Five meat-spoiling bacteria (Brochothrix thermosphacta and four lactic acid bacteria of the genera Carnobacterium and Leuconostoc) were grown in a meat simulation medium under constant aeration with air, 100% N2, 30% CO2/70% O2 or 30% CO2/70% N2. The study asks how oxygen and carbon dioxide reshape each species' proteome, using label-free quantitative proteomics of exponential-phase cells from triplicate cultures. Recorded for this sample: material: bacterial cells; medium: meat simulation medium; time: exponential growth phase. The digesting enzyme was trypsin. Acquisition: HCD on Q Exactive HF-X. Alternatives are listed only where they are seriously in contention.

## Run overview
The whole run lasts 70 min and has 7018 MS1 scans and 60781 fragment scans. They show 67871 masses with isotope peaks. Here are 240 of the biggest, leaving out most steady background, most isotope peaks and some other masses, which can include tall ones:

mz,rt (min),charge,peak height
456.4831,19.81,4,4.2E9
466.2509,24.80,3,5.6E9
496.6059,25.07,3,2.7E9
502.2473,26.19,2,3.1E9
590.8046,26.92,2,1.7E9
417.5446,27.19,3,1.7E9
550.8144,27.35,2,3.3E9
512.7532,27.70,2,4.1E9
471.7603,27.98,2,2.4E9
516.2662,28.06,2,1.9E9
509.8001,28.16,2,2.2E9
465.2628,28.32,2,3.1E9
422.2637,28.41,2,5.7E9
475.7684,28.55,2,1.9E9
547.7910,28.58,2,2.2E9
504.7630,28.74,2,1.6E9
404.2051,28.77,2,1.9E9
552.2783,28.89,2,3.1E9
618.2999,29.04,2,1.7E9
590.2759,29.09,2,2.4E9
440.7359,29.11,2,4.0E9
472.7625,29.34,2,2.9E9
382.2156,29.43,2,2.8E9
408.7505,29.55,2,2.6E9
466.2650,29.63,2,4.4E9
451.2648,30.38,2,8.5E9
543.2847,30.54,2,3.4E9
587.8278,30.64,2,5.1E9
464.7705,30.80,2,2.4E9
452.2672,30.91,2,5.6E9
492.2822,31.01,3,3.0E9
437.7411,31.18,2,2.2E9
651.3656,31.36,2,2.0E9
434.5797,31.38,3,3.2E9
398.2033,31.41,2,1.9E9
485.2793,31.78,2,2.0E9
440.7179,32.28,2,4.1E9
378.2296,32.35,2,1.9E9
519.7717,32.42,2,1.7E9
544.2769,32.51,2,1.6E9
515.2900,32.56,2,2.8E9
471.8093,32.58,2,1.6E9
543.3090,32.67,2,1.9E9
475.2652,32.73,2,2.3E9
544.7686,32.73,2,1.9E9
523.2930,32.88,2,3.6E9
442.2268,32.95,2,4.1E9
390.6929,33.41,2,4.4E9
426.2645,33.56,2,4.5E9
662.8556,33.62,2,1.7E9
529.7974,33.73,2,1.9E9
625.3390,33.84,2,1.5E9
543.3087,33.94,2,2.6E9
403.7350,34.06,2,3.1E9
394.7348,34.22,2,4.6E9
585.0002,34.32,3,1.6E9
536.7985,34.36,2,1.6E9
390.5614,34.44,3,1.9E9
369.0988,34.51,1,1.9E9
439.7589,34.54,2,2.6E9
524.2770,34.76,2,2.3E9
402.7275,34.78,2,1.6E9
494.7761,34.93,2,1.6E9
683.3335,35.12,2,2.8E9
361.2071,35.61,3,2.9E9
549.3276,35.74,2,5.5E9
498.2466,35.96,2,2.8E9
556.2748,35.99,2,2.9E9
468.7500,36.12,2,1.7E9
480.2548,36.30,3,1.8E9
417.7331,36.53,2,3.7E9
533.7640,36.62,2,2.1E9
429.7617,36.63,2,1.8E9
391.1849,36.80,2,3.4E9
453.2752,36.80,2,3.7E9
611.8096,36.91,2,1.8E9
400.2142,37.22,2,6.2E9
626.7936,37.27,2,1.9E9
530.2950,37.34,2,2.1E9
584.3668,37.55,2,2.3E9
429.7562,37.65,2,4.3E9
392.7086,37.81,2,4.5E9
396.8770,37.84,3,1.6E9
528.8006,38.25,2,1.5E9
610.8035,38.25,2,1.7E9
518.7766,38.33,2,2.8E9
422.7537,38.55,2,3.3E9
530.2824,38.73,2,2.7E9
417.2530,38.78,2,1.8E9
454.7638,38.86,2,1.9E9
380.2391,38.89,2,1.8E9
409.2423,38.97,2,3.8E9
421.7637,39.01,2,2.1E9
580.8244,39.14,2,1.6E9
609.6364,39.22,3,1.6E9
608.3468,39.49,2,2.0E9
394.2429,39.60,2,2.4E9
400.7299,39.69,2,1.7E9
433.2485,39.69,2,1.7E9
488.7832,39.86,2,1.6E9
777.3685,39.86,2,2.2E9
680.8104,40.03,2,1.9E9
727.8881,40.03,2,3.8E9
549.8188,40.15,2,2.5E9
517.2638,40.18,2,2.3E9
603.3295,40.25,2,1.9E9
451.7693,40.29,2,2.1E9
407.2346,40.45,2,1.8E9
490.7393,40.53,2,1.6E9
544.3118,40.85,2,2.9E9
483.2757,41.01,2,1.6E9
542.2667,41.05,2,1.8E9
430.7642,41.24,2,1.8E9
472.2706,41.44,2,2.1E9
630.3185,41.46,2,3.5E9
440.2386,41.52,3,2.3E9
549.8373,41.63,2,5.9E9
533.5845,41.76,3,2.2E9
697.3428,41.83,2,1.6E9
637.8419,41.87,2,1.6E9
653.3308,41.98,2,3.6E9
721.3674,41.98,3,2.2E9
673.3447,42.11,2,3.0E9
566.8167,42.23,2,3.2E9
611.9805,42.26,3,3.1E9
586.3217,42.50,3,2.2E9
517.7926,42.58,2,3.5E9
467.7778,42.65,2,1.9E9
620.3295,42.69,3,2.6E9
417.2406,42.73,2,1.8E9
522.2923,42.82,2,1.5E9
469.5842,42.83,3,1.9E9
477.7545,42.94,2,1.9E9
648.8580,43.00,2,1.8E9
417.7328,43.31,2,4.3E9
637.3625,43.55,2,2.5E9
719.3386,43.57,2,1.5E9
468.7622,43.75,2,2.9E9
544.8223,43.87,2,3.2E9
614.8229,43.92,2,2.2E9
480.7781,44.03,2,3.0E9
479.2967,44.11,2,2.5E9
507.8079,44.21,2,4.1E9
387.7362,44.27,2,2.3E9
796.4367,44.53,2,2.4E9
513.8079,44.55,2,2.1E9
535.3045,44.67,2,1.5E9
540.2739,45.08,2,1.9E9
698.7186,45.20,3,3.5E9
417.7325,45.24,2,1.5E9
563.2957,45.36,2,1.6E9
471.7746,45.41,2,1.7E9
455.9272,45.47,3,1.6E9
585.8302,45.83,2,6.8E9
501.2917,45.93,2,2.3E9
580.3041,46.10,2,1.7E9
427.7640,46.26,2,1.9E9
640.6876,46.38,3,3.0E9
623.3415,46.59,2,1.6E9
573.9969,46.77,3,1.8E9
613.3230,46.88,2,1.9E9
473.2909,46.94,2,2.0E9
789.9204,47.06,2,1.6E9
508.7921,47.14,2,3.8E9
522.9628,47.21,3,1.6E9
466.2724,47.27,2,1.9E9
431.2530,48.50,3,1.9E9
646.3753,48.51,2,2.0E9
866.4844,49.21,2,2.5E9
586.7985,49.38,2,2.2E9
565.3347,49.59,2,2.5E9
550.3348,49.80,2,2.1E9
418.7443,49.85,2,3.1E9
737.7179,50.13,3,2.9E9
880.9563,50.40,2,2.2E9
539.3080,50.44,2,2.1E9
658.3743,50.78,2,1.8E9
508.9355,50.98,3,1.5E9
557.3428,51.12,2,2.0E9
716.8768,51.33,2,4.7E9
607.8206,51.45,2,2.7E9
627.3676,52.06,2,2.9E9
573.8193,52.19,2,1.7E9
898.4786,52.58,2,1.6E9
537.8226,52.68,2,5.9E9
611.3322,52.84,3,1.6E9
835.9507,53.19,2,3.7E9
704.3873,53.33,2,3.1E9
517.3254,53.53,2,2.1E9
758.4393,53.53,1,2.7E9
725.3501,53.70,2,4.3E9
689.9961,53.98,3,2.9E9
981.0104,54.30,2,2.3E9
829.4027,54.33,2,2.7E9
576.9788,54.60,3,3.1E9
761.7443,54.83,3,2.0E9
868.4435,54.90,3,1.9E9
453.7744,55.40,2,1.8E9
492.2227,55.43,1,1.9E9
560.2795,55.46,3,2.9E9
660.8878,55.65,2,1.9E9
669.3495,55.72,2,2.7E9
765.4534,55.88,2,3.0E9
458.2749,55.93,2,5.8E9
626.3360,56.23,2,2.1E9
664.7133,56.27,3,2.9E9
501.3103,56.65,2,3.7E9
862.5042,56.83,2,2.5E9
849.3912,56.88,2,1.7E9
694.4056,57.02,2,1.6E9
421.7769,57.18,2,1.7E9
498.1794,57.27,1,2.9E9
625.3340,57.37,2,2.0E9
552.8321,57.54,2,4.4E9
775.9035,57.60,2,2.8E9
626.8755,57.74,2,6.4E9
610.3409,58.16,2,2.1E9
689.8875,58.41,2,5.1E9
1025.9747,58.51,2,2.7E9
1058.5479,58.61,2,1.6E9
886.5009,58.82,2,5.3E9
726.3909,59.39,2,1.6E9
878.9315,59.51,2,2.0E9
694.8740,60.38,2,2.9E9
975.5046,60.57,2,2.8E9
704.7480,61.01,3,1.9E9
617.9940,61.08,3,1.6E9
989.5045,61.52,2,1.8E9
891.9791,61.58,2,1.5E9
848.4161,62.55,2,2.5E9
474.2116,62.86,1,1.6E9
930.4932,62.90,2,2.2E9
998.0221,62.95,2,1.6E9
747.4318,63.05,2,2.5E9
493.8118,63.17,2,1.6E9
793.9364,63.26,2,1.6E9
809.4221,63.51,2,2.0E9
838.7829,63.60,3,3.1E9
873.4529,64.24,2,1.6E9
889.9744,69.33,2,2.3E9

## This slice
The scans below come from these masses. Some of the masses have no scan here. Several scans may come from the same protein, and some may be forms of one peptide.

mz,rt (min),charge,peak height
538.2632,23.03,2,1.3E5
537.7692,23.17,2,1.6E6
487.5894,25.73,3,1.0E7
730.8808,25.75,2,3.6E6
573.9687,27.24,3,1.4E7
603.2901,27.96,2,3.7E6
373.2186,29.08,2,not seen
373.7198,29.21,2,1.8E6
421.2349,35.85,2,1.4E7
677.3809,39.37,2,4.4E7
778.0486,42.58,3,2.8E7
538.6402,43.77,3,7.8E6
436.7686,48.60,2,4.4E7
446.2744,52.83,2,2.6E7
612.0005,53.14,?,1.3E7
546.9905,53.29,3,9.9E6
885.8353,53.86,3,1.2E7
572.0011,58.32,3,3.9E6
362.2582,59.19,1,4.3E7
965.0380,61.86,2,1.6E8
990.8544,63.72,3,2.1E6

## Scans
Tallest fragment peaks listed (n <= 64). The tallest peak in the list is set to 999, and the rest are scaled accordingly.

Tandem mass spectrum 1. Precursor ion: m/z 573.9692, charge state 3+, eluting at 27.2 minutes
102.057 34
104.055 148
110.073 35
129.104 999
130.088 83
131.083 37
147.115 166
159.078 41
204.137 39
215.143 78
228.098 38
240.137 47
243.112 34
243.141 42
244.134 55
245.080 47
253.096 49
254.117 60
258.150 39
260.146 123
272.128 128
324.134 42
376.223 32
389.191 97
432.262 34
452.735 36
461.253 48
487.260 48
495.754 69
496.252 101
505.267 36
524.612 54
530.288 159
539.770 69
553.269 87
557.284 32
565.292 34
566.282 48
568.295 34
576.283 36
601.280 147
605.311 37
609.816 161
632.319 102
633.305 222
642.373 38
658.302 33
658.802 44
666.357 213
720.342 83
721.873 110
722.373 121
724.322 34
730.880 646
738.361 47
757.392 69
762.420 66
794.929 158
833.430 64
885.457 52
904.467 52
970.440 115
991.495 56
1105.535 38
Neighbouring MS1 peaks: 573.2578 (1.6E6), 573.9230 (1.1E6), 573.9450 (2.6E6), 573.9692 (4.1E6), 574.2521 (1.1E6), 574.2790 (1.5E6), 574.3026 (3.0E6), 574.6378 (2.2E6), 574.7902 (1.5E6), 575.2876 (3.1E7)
Ranked matches:
1) MKEILTNNRDETQK (prob. 0.95)
Source protein: tRNA threonylcarbamoyladenosine biosynthesis protein TsaE (tsaE, A0AB35G076)
Peaks accounted for:
- 102.057: immonium E
- 104.055: immonium M
- 129.104: y1-H2O
- 130.088: y1-NH3
- 147.115: y1
- 244.134: y4-H2O++
- 258.150: y2-NH3
- 260.146: b2
- 376.223: y3
- 389.191: b3
- 487.260: y4-H2O
- 505.267: y4
- 530.288: y13+++
- 553.269: y9++
- 568.295: prec-NH3+++
- 609.816: y10++
- 666.357: y11++
- 721.873: y12-H2O++
- 722.373: y12-NH3++
- 730.880: y12++
- 794.929: y13++
- 1105.535: y9

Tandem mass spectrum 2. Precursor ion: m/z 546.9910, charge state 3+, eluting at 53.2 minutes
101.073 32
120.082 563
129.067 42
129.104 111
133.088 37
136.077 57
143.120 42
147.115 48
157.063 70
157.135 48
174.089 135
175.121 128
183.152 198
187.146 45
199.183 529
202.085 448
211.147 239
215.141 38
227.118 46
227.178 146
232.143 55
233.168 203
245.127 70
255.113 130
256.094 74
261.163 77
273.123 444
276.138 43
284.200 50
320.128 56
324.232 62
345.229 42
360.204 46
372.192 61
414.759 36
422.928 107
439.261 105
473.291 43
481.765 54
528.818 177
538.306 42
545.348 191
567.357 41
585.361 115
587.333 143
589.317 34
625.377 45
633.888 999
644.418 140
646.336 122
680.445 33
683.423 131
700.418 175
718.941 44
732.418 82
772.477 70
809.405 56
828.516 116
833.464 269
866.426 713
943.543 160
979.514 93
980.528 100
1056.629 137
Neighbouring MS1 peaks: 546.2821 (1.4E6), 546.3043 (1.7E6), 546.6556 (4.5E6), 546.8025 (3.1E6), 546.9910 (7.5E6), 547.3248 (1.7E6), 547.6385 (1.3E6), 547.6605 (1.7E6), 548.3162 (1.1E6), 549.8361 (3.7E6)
Ranked matches:
1) NSAVPLLDKLNINAR as its M+1 isotope (prob. 0.99)
Source protein: 2,3,4,5-tetrahydropyridine-2,6-dicarboxylate N-acetyltransferase (dapD, A0AB35FXD1)
Peaks accounted for:
- 174.089: a2
- 175.121: y1
- 183.152: internal-PL-CO
- 199.183: internal-LL-CO
- 202.085: b2
- 211.147: internal-PL
- 227.178: internal-LL
- 245.127: a3
- 255.113: b3-H2O
- 256.094: b3-NH3
- 273.123: b3
- 324.232: internal-PLL
- 360.204: y3
- 372.192: b4
- 414.759: y7++
- 439.261: internal-PLLD
- 473.291: y4
- 528.818: y9++
- 567.357: internal-PLLDK
- 585.361: y10++
- 587.333: y5
- 625.377: y11-NH3++
- 633.888: y11++
- 680.445: internal-PLLDKL
- 683.423: y12++
- 700.418: y6
- 718.941: y13++
- 732.418: b14++
- 828.516: y7
- 943.543: y8
- 1056.629: y9

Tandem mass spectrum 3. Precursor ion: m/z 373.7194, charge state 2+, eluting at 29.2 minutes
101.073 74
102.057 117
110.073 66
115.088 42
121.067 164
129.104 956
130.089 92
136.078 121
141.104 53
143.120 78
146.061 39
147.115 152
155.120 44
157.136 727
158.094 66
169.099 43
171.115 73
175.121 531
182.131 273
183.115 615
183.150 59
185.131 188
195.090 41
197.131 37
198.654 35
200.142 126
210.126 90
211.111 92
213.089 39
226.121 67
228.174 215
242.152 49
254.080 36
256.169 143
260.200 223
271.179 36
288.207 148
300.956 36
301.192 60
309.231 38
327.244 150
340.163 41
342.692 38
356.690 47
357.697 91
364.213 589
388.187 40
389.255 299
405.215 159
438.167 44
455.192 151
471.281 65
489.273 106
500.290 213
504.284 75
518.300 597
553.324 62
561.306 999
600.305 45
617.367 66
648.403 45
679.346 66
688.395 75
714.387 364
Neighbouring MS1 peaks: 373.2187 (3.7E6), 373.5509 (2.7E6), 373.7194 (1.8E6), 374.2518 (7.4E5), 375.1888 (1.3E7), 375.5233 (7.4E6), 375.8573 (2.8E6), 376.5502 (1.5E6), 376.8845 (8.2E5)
Ranked matches:
1) ALGVTER as its M+1 isotope (prob. 0.90)
Source protein: tRNA threonylcarbamoyladenosine biosynthesis protein TsaE (tsaE, A0AB35G076)
Peaks accounted for:
- 102.057: immonium E
- 157.136: a2
- 158.094: y1-NH3
- 175.121: y1
- 185.131: b2
- 242.152: b3
- 364.213: prec-H2O++
- 388.187: y3-NH3
- 405.215: y3
- 504.284: y4
- 561.306: y5

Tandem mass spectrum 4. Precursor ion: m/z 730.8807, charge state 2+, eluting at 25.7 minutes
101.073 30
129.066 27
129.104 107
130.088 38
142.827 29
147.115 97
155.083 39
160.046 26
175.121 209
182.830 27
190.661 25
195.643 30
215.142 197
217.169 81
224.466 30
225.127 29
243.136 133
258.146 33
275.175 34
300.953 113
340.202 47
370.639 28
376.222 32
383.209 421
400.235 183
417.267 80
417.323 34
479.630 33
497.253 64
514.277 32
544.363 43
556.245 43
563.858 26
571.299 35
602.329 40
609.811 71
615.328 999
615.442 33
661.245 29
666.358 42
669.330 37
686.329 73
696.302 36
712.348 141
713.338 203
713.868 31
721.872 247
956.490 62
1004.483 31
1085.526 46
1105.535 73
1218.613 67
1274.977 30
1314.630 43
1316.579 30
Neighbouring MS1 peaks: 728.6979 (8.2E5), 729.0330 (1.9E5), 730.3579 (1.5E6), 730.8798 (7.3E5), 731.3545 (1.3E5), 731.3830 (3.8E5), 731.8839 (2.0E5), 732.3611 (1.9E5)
Against scan 1, the neutral mass is about 259.14 Da lighter. Recurring here: scan 1's y1, y3, y9, y10++ and y11++.
Ranked matches:
1) EILTNNRDETQK (prob. 0.99)
Source protein: tRNA threonylcarbamoyladenosine biosynthesis protein TsaE (tsaE, A0AB35G076)
Peaks accounted for:
- 101.073: immonium Q
- 129.104: y1-H2O
- 130.088: y1-NH3
- 147.115: y1
- 215.142: a2
- 225.127: b2-H2O
- 243.136: b2
- 258.146: y2-NH3
- 275.175: y2
- 376.222: y3
- 571.299: b5
- 609.811: y10++
- 666.358: y11++
- 721.872: prec-H2O++
- 956.490: b8
- 1004.483: y8
- 1085.526: b9
- 1105.535: y9
- 1218.613: y10
- 1314.630: b11

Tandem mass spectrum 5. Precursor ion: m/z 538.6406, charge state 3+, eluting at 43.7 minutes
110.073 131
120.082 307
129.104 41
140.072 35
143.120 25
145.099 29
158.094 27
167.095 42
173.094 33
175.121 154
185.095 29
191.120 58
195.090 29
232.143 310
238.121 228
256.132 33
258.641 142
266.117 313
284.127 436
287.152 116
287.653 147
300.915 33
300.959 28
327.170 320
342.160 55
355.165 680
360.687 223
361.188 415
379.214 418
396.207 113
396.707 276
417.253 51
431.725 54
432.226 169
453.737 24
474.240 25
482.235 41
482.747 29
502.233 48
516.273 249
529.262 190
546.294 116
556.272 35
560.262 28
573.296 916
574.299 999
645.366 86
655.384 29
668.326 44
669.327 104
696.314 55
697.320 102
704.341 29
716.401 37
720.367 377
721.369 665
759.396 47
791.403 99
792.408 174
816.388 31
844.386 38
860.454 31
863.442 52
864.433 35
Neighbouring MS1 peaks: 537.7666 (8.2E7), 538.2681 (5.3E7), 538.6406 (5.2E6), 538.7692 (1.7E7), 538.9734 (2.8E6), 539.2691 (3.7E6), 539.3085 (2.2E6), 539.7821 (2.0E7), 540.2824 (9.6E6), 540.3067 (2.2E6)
Ranked matches:
1) KIQIN[Deamidated]GVGSAVEIER (prob. 0.65)
Source protein: tRNA threonylcarbamoyladenosine biosynthesis protein TsaE (tsaE, A0AB35G076), if the peptide is right
Peaks accounted for:
- 158.094: y1-NH3
- 175.121: y1
- 417.253: y3
- 529.262: y4-NH3
- 546.294: y4
- 645.366: y5
- 655.384: b6
- 716.401: y6
- 860.454: y8

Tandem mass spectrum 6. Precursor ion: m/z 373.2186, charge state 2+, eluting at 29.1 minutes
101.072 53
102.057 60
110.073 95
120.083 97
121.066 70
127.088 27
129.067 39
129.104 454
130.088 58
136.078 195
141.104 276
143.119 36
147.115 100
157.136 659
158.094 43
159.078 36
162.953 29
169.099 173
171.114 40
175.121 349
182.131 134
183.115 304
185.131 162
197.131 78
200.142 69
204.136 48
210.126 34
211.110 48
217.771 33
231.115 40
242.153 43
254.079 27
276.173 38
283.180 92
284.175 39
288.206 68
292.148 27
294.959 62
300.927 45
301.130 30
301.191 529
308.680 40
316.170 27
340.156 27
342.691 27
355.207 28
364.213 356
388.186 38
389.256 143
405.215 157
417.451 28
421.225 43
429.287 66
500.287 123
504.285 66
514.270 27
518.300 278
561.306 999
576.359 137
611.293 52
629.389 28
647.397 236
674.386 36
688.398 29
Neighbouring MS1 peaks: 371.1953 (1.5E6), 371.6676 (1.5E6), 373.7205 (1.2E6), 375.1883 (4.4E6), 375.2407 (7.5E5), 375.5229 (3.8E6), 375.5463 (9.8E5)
Ranked matches:
1) ALGVTER (prob. 0.70)
Source protein: tRNA threonylcarbamoyladenosine biosynthesis protein TsaE (tsaE, A0AB35G076), if the peptide is right
Peaks accounted for:
- 102.057: immonium E
- 157.136: a2
- 158.094: y1-NH3
- 175.121: y1
- 185.131: b2
- 242.153: b3
- 364.213: prec-H2O++
- 388.186: y3-NH3
- 405.215: y3
- 504.285: y4
- 561.306: y5
- 674.386: y6

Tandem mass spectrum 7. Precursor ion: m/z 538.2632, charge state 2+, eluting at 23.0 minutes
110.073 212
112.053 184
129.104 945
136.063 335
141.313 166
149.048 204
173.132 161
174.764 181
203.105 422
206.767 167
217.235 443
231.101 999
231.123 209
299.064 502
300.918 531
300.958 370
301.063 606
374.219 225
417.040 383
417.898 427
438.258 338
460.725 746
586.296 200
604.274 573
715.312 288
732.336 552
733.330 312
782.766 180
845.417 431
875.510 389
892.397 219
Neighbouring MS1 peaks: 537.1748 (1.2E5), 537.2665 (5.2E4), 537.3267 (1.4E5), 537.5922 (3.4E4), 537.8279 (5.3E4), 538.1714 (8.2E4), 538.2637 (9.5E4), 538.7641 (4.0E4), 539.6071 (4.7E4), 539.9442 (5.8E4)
Ranked matches:
1) TEIQN[Deamidated]DAQR (prob. 0.95)
Source protein: 2,3,4,5-tetrahydropyridine-2,6-dicarboxylate N-acetyltransferase (dapD, A0AB35FXD1)
Peaks accounted for:
- 203.105: a2
- 231.101: b2
- 374.219: y3
- 604.274: y5
- 715.312: y6-NH3
- 732.336: y6
- 845.417: y7

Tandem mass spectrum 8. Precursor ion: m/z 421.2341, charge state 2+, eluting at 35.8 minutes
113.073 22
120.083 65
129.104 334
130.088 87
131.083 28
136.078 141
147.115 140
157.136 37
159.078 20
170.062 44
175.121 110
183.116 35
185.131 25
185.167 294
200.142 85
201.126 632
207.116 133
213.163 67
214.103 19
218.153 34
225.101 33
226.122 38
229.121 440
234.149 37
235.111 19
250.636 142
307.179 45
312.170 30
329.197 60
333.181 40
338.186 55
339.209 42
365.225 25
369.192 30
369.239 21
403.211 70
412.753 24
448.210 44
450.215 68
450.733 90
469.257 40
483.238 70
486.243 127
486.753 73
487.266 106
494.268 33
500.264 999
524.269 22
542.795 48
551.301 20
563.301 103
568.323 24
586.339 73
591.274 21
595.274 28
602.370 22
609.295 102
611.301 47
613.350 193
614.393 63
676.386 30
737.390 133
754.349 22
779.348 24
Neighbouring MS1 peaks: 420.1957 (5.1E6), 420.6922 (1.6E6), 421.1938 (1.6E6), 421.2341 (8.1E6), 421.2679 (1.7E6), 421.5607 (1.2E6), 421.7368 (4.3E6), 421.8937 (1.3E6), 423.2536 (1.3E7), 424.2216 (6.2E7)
Ranked matches:
1) DLLPNNR (prob. 0.95)
Source protein: tRNA threonylcarbamoyladenosine biosynthesis protein TsaE (tsaE, A0AB35G076)
Peaks accounted for:
- 175.121: y1
- 201.126: a2
- 229.121: b2
- 250.636: y4++
- 307.179: y5++
- 403.211: y3
- 483.238: y4-NH3
- 500.264: y4
- 613.350: y5
Looks chimeric with: SHPQILVGTPGR (3+), giving b2 225.101, y3 329.197, b4 450.215, y5 487.266, b5 563.301, y6 586.339, b6 676.386

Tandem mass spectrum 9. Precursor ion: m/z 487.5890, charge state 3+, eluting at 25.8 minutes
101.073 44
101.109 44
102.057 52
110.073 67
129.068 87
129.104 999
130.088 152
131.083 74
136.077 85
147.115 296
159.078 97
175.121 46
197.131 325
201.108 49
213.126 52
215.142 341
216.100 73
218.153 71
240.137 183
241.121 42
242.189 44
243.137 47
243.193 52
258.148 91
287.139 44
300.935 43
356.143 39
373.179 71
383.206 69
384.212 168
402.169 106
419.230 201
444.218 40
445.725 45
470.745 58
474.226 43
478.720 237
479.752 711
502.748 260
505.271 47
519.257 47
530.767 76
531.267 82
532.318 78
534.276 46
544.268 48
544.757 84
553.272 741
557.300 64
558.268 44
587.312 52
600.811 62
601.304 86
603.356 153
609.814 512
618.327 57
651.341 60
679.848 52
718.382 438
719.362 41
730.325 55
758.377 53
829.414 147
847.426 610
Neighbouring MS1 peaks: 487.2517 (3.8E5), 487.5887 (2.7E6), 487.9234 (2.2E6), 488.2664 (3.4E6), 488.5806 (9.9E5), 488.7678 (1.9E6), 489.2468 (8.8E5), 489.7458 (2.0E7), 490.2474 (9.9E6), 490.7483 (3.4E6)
Same neutral mass as scan 4, at another charge and at about the same time. The peaks in common include that scan's b2, y1 and y10++.
Ranked matches:
1) EILTNNRDETQK (prob. 0.99)
Source protein: tRNA threonylcarbamoyladenosine biosynthesis protein TsaE (tsaE, A0AB35G076)
Peaks accounted for:
- 101.073: immonium Q
- 101.109: immonium K
- 102.057: a1
- 129.104: y1-H2O
- 130.088: y1-NH3
- 147.115: y1
- 215.142: a2
- 243.137: b2
- 258.148: y2-NH3
- 445.725: y7++
- 502.748: y8++
- 505.271: y4
- 544.268: y9-H2O++
- 544.757: y9-NH3++
- 553.272: y9++
- 600.811: y10-H2O++
- 601.304: y10-NH3++
- 609.814: y10++

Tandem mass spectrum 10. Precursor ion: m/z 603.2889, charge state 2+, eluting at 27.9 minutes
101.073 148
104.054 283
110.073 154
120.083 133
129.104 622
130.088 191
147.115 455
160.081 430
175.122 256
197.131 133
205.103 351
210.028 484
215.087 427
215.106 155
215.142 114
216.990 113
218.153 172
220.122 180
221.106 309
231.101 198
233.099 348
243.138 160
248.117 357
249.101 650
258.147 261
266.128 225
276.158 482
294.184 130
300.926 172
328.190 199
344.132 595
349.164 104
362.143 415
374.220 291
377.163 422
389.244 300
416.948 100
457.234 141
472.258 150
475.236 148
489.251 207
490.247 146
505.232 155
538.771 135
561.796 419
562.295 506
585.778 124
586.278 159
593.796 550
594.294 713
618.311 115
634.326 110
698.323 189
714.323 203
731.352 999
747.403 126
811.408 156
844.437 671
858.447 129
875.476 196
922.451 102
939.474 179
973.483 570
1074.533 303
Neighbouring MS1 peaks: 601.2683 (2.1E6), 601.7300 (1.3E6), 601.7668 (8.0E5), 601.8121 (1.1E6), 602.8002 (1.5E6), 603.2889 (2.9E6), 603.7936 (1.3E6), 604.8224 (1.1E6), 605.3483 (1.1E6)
Ranked matches:
1) MTEIQNDAQR (prob. 0.99)
Source protein: 2,3,4,5-tetrahydropyridine-2,6-dicarboxylate N-acetyltransferase (dapD, A0AB35FXD1)
Peaks accounted for:
- 101.073: immonium Q
- 104.054: immonium M
- 175.122: y1
- 205.103: a2
- 215.087: b2-H2O
- 233.099: b2
- 344.132: b3-H2O
- 362.143: b3
- 374.220: y3
- 489.251: y4
- 714.323: y6-NH3
- 731.352: y6
- 844.437: y7
- 973.483: y8
- 1074.533: y9

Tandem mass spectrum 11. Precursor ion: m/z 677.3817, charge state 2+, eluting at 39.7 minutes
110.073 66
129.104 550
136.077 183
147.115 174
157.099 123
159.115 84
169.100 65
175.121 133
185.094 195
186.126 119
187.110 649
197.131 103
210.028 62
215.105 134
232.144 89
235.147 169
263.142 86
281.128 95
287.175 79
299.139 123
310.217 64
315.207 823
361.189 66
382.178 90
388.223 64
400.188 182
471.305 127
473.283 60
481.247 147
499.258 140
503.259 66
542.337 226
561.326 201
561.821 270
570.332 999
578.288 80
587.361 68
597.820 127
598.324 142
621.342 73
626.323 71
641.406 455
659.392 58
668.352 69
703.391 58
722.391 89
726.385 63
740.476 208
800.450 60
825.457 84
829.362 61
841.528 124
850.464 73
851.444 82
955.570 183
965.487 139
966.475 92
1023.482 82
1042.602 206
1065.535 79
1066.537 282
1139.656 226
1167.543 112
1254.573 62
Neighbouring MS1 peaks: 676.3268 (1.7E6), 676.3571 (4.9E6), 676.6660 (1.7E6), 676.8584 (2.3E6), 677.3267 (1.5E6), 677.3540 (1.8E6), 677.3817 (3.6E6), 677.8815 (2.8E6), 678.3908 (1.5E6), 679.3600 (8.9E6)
Ranked matches:
1) DVPSNTVVAGVPAK (prob. 0.99)
Source protein: 2,3,4,5-tetrahydropyridine-2,6-dicarboxylate N-acetyltransferase (dapD, A0AB35FXD1)
Peaks accounted for:
- 129.104: y1-H2O
- 147.115: y1
- 157.099: internal-GV
- 169.100: internal-PA
- 185.094: internal-PS
- 187.110: a2
- 197.131: internal-VP
- 215.105: b2
- 281.128: internal-PSN-H2O
- 299.139: internal-PSN
- 315.207: y3
- 400.188: internal-PSNT
- 499.258: internal-PSNTV
- 542.337: y6
- 561.326: y12-H2O++
- 561.821: y12-NH3++
- 570.332: y12++
- 598.324: internal-PSNTVV
- 641.406: y7
- 740.476: y8
- 841.528: y9
- 955.570: y10
- 1042.602: y11
- 1139.656: y12
Looks chimeric with: VSGSGDETFIEGR (2+), giving y1 175.121, y2 232.144, y3 361.189, y5 621.342, y6 722.391, y9 1023.482, y11 1167.543, y12 1254.573

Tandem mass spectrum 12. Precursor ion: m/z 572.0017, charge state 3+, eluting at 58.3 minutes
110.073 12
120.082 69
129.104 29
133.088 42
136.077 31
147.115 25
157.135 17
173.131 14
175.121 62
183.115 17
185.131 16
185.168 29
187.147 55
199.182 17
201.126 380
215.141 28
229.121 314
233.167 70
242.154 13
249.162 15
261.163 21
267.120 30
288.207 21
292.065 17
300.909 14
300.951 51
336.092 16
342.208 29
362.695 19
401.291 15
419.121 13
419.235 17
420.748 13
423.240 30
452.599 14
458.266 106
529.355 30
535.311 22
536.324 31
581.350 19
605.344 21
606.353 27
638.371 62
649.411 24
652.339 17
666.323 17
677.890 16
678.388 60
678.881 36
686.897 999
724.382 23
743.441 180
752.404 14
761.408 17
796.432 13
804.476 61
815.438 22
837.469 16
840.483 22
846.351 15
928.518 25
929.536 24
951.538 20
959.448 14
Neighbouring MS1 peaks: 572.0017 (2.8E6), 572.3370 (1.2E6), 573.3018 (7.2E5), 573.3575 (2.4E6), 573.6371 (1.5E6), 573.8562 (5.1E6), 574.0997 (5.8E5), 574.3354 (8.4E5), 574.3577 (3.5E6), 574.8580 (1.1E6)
Against scan 8, this peptide measures about 872.53 Da heavier. Shared peaks include scan 8's b2 and y1. Shifted by that mass, divided by the ion's charge: that scan's y4++ to 686.897 (y11++ here), y5++ to 743.441 (y12++ here).
Ranked matches:
1) DLLPNNRLELIFTR (prob. 0.99)
Source protein: tRNA threonylcarbamoyladenosine biosynthesis protein TsaE (tsaE, A0AB35G076)
Peaks accounted for:
- 120.082: immonium F
- 175.121: y1
- 201.126: a2
- 229.121: b2
- 233.167: internal-IF-CO
- 261.163: internal-IF
- 342.208: b3
- 423.240: y3
- 458.266: y11+++
- 536.324: y4
- 581.350: y9++
- 638.371: y10++
- 649.411: y5
- 677.890: y11-H2O++
- 678.388: y11-NH3++
- 686.897: y11++
- 724.382: internal-PNNRLE
- 743.441: y12++

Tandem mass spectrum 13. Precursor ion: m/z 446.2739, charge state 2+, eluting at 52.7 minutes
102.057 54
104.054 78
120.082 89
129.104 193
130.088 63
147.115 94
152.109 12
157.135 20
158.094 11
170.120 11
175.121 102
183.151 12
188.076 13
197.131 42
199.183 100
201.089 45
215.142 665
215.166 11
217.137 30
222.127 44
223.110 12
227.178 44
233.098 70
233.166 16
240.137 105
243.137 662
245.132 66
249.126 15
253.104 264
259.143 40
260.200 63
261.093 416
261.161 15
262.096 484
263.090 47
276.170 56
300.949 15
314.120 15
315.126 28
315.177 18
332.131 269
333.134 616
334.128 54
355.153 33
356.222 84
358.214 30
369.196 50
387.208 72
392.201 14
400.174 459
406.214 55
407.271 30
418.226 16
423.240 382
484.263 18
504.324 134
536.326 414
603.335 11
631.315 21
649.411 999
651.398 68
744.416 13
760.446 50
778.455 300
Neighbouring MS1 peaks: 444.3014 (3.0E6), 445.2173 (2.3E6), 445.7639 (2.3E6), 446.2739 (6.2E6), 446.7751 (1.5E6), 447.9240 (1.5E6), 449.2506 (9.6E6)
Against scan 12, this peptide measures about 822.45 Da lighter. Shared peaks include scan 12's y1, y3, y4 and y5.
Ranked matches:
1) LELIFTR (prob. 0.99)
Source protein: tRNA threonylcarbamoyladenosine biosynthesis protein TsaE (tsaE, A0AB35G076)
Peaks accounted for:
- 102.057: immonium E
- 120.082: immonium F
- 158.094: y1-NH3
- 175.121: y1
- 199.183: internal-LI-CO
- 215.142: a2
- 227.178: internal-LI
- 233.166: internal-IF-CO
- 243.137: b2
- 249.126: internal-FT
- 259.143: y2-NH3
- 261.161: internal-IF
- 276.170: y2
- 356.222: b3
- 406.214: y3-NH3
- 423.240: y3
- 536.326: y4
- 649.411: y5
- 760.446: y6-H2O
- 778.455: y6

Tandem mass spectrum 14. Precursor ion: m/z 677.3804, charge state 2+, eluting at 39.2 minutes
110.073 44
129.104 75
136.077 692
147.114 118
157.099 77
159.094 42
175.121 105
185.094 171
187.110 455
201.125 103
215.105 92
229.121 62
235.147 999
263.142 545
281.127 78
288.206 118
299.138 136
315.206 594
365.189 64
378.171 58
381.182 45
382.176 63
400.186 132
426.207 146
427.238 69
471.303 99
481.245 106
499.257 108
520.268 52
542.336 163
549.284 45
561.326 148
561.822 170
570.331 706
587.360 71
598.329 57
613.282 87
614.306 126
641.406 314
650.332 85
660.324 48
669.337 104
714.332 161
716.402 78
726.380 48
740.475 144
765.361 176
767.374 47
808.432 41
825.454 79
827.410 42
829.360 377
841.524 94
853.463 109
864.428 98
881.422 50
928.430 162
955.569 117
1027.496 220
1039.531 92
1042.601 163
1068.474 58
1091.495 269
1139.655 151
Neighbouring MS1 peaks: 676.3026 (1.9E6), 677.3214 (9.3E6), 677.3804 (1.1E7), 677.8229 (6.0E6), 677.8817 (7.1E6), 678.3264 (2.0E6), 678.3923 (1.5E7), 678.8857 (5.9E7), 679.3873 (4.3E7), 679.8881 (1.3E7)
The same precursor as scan 11 and at about the same time. Shared peaks include scan 11's y6, y7, y8, y9, y10, y11, y12 and y12++.
Ranked matches:
1) DVPSNTVVAGVPAK (prob. 0.99)
Source protein: 2,3,4,5-tetrahydropyridine-2,6-dicarboxylate N-acetyltransferase (dapD, A0AB35FXD1)
Peaks accounted for:
- 129.104: y1-H2O
- 147.114: y1
- 187.110: a2
- 201.125: y2-NH3
- 215.105: b2
- 281.127: internal-PSN-H2O
- 299.138: internal-PSN
- 315.206: y3
- 381.182: b4-H2O
- 400.186: internal-PSNT
- 471.303: y5
- 499.257: internal-PSNTV
- 542.336: y6
- 561.326: y12-H2O++
- 561.822: y12-NH3++
- 570.331: y12++
- 598.329: internal-PSNTVV
- 641.406: y7
- 740.475: y8
- 841.524: y9
- 955.569: y10
- 1042.601: y11
- 1139.655: y12

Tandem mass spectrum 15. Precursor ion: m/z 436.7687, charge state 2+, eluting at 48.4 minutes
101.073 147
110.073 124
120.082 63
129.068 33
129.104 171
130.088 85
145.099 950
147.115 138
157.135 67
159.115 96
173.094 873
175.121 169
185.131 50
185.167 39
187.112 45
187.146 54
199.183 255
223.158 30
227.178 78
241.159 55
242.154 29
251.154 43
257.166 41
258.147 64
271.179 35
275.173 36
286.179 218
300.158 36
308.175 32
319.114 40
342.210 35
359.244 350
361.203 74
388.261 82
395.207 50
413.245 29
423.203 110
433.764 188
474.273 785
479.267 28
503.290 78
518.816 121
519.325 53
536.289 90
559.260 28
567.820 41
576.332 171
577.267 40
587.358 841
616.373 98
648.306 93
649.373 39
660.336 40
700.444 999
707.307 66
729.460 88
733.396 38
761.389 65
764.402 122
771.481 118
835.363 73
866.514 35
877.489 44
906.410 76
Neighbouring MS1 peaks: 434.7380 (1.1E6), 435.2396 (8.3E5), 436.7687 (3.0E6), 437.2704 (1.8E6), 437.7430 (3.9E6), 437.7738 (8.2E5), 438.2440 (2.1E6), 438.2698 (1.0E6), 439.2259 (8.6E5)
Ranked matches:
1) TALIDALR (prob. 0.99)
Source protein: 2,3,4,5-tetrahydropyridine-2,6-dicarboxylate N-acetyltransferase (dapD, A0AB35FXD1)
Peaks accounted for:
- 145.099: a2
- 157.135: internal-AL-CO
- 173.094: b2
- 175.121: y1
- 185.131: internal-AL
- 199.183: internal-LI-CO
- 227.178: internal-LI
- 271.179: y2-NH3
- 286.179: b3
- 300.158: internal-IDA
- 342.210: y6-NH3++
- 359.244: y3
- 413.245: internal-ALID
- 474.273: y4
- 587.358: y5
- 700.444: y6
- 771.481: y7

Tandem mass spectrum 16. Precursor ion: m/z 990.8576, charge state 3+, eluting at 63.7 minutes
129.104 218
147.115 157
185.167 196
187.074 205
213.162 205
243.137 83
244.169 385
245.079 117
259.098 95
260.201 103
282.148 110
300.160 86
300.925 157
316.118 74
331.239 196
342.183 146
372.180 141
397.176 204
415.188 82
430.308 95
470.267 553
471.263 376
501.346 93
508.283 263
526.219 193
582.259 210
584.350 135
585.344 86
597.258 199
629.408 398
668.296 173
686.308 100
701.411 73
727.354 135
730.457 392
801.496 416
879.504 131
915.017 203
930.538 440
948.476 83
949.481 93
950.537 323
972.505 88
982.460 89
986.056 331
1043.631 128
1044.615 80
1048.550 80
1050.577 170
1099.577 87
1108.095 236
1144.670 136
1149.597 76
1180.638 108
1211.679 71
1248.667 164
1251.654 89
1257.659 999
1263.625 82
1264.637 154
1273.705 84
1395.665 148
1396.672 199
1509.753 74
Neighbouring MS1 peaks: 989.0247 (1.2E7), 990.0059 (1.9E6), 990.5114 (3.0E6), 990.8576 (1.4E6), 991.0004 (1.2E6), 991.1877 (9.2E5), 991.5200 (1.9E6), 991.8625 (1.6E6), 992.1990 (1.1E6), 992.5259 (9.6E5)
Ranked matches: unknown

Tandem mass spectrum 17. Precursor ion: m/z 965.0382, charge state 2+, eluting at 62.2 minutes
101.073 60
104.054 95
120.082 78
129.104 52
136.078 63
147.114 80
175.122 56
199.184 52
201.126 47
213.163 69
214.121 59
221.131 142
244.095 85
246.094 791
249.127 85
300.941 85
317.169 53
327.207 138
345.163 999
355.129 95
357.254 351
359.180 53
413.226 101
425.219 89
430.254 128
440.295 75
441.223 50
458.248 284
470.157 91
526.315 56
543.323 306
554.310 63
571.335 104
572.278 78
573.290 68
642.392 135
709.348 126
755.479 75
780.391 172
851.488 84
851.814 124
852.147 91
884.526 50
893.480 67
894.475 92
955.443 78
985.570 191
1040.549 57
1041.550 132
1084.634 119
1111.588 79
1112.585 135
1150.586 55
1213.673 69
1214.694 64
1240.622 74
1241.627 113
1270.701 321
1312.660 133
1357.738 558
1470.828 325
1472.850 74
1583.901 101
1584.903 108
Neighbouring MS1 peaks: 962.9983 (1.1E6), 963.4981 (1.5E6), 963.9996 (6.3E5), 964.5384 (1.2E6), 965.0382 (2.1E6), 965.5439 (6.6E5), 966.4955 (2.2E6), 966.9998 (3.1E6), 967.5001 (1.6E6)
Ranked matches: unidentified

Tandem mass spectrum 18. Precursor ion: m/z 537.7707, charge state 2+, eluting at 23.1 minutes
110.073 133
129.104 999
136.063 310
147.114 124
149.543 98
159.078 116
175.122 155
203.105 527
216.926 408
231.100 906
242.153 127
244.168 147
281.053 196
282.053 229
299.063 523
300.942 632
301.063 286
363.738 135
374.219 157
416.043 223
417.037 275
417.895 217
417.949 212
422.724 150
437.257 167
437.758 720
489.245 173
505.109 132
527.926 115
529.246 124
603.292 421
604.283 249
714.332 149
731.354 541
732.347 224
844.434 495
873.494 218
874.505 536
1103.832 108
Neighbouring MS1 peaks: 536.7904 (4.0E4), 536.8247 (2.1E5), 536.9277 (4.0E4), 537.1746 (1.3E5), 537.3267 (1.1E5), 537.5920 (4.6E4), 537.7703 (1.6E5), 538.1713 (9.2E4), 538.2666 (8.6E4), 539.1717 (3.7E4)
Compared with scan 7, this peptide measures about 0.98 Da lighter. Recurring here: that scan's b2 and y3. Shifted by that mass: scan 7's y5 to 603.292, y6 to 731.354, y7 to 844.434.
Ranked matches:
1) TEIQNDAQR (prob. 0.98)
Source protein: 2,3,4,5-tetrahydropyridine-2,6-dicarboxylate N-acetyltransferase (dapD, A0AB35FXD1)
Peaks accounted for:
- 175.122: y1
- 203.105: a2
- 231.100: b2
- 374.219: y3
- 422.724: y7++
- 489.245: y4
- 529.246: prec-NH3++
- 603.292: y5
- 714.332: y6-NH3
- 731.354: y6
- 844.434: y7

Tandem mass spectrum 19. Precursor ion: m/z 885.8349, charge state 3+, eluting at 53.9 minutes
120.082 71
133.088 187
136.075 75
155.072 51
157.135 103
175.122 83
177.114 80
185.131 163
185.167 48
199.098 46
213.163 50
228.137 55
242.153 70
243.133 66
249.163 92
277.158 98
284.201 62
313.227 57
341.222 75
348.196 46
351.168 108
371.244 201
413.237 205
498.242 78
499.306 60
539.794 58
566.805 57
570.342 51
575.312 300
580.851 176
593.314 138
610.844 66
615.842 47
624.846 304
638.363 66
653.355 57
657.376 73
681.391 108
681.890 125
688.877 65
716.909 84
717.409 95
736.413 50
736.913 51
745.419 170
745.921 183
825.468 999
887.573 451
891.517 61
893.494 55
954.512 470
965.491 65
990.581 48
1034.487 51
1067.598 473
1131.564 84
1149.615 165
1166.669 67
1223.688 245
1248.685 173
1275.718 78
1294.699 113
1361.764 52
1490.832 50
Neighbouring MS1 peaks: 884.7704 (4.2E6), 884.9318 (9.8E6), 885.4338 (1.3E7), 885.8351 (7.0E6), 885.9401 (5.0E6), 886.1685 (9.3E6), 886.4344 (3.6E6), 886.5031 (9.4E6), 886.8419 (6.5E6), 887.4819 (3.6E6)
Ranked matches:
1) AIVGTNSHIGAGAVLAGVIEPASAQPVR (prob. 0.99)
Source protein: 2,3,4,5-tetrahydropyridine-2,6-dicarboxylate N-acetyltransferase (dapD, A0AB35FXD1)
Peaks accounted for:
- 157.135: a2
- 175.122: y1
- 185.131: b2
- 185.167: internal-IV-CO
- 213.163: internal-IV
- 228.137: internal-GAV
- 242.153: internal-IGA
- 284.201: b3
- 313.227: a4
- 341.222: b4
- 371.244: y3
- 413.237: y8++
- 499.306: y4
- 539.794: b12++
- 570.342: y5
- 575.312: b13++
- 615.842: b14-H2O++
- 624.846: b14++
- 657.376: y6
- 681.391: b15++
- 681.890: b15++ iso1
- 716.909: b16++
- 717.409: b16++ iso1
- 736.413: b17-H2O++
- 736.913: b17-NH3++
- 745.419: b17++
- 745.921: b17++ iso1
- 825.468: y8
- 893.494: b9
- 954.512: y9
- 1067.598: y10
- 1149.615: b13
- 1166.669: y11
- 1223.688: y12
- 1248.685: b14
- 1361.764: b15

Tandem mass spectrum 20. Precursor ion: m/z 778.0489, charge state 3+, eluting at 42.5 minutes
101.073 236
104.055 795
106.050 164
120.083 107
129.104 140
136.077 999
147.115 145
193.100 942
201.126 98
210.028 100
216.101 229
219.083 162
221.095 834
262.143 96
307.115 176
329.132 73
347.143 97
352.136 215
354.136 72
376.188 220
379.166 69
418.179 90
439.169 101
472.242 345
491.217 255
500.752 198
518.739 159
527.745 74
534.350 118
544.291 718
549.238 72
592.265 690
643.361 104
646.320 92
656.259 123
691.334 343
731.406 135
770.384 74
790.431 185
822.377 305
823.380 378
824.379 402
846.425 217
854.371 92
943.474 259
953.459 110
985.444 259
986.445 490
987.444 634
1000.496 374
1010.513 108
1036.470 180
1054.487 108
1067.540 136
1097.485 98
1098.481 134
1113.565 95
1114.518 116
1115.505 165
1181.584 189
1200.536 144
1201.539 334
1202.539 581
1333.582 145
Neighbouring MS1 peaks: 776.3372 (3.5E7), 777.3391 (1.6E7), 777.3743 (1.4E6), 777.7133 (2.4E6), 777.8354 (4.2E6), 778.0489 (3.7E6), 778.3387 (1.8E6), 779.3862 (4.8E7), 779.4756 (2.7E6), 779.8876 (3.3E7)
Ranked matches: unidentified

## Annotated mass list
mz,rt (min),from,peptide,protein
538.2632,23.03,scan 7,TEIQN[Deamidated]DAQR,dapD
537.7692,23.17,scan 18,TEIQNDAQR,dapD
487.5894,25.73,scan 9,EILTNNRDETQK,tsaE
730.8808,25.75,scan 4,EILTNNRDETQK,tsaE
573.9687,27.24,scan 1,MKEILTNNRDETQK,tsaE
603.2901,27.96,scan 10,MTEIQNDAQR,dapD
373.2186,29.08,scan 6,ALGVTER (uncertain),"tsaE, if the peptide is right"
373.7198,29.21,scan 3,ALGVTER as its M+1 isotope,tsaE
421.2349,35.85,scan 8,DLLPNNR,tsaE
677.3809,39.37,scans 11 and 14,DVPSNTVVAGVPAK,dapD
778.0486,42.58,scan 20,unknown,-
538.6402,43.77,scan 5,KIQIN[Deamidated]GVGSAVEIER (uncertain),"tsaE, if the peptide is right"
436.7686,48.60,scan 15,TALIDALR,dapD
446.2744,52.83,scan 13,LELIFTR,tsaE
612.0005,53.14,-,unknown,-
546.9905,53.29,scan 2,NSAVPLLDKLNINAR as its M+1 isotope,dapD
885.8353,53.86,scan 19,AIVGTNSHIGAGAVLAGVIEPASAQPVR,dapD
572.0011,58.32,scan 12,DLLPNNRLELIFTR,tsaE
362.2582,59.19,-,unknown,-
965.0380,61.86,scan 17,unknown,-
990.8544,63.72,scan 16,unknown,-

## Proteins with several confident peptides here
- Scans 1, 3, 4, 8, 9, 12 and 13: 6 peptides of tRNA threonylcarbamoyladenosine biosynthesis protein TsaE (tsaE, A0AB35G076). These scans cover residues 1-14, 49-55 and 112-125 of its 149 residues. Scans 5 and 6 may belong here too.
- Scans 2, 7, 10, 11, 14, 15, 18 and 19: 6 peptides of 2,3,4,5-tetrahydropyridine-2,6-dicarboxylate N-acetyltransferase (dapD, A0AB35FXD1). These scans cover residues 1-10, 78-92, 139-166, 200-213 and 226-233 of its 235 residues.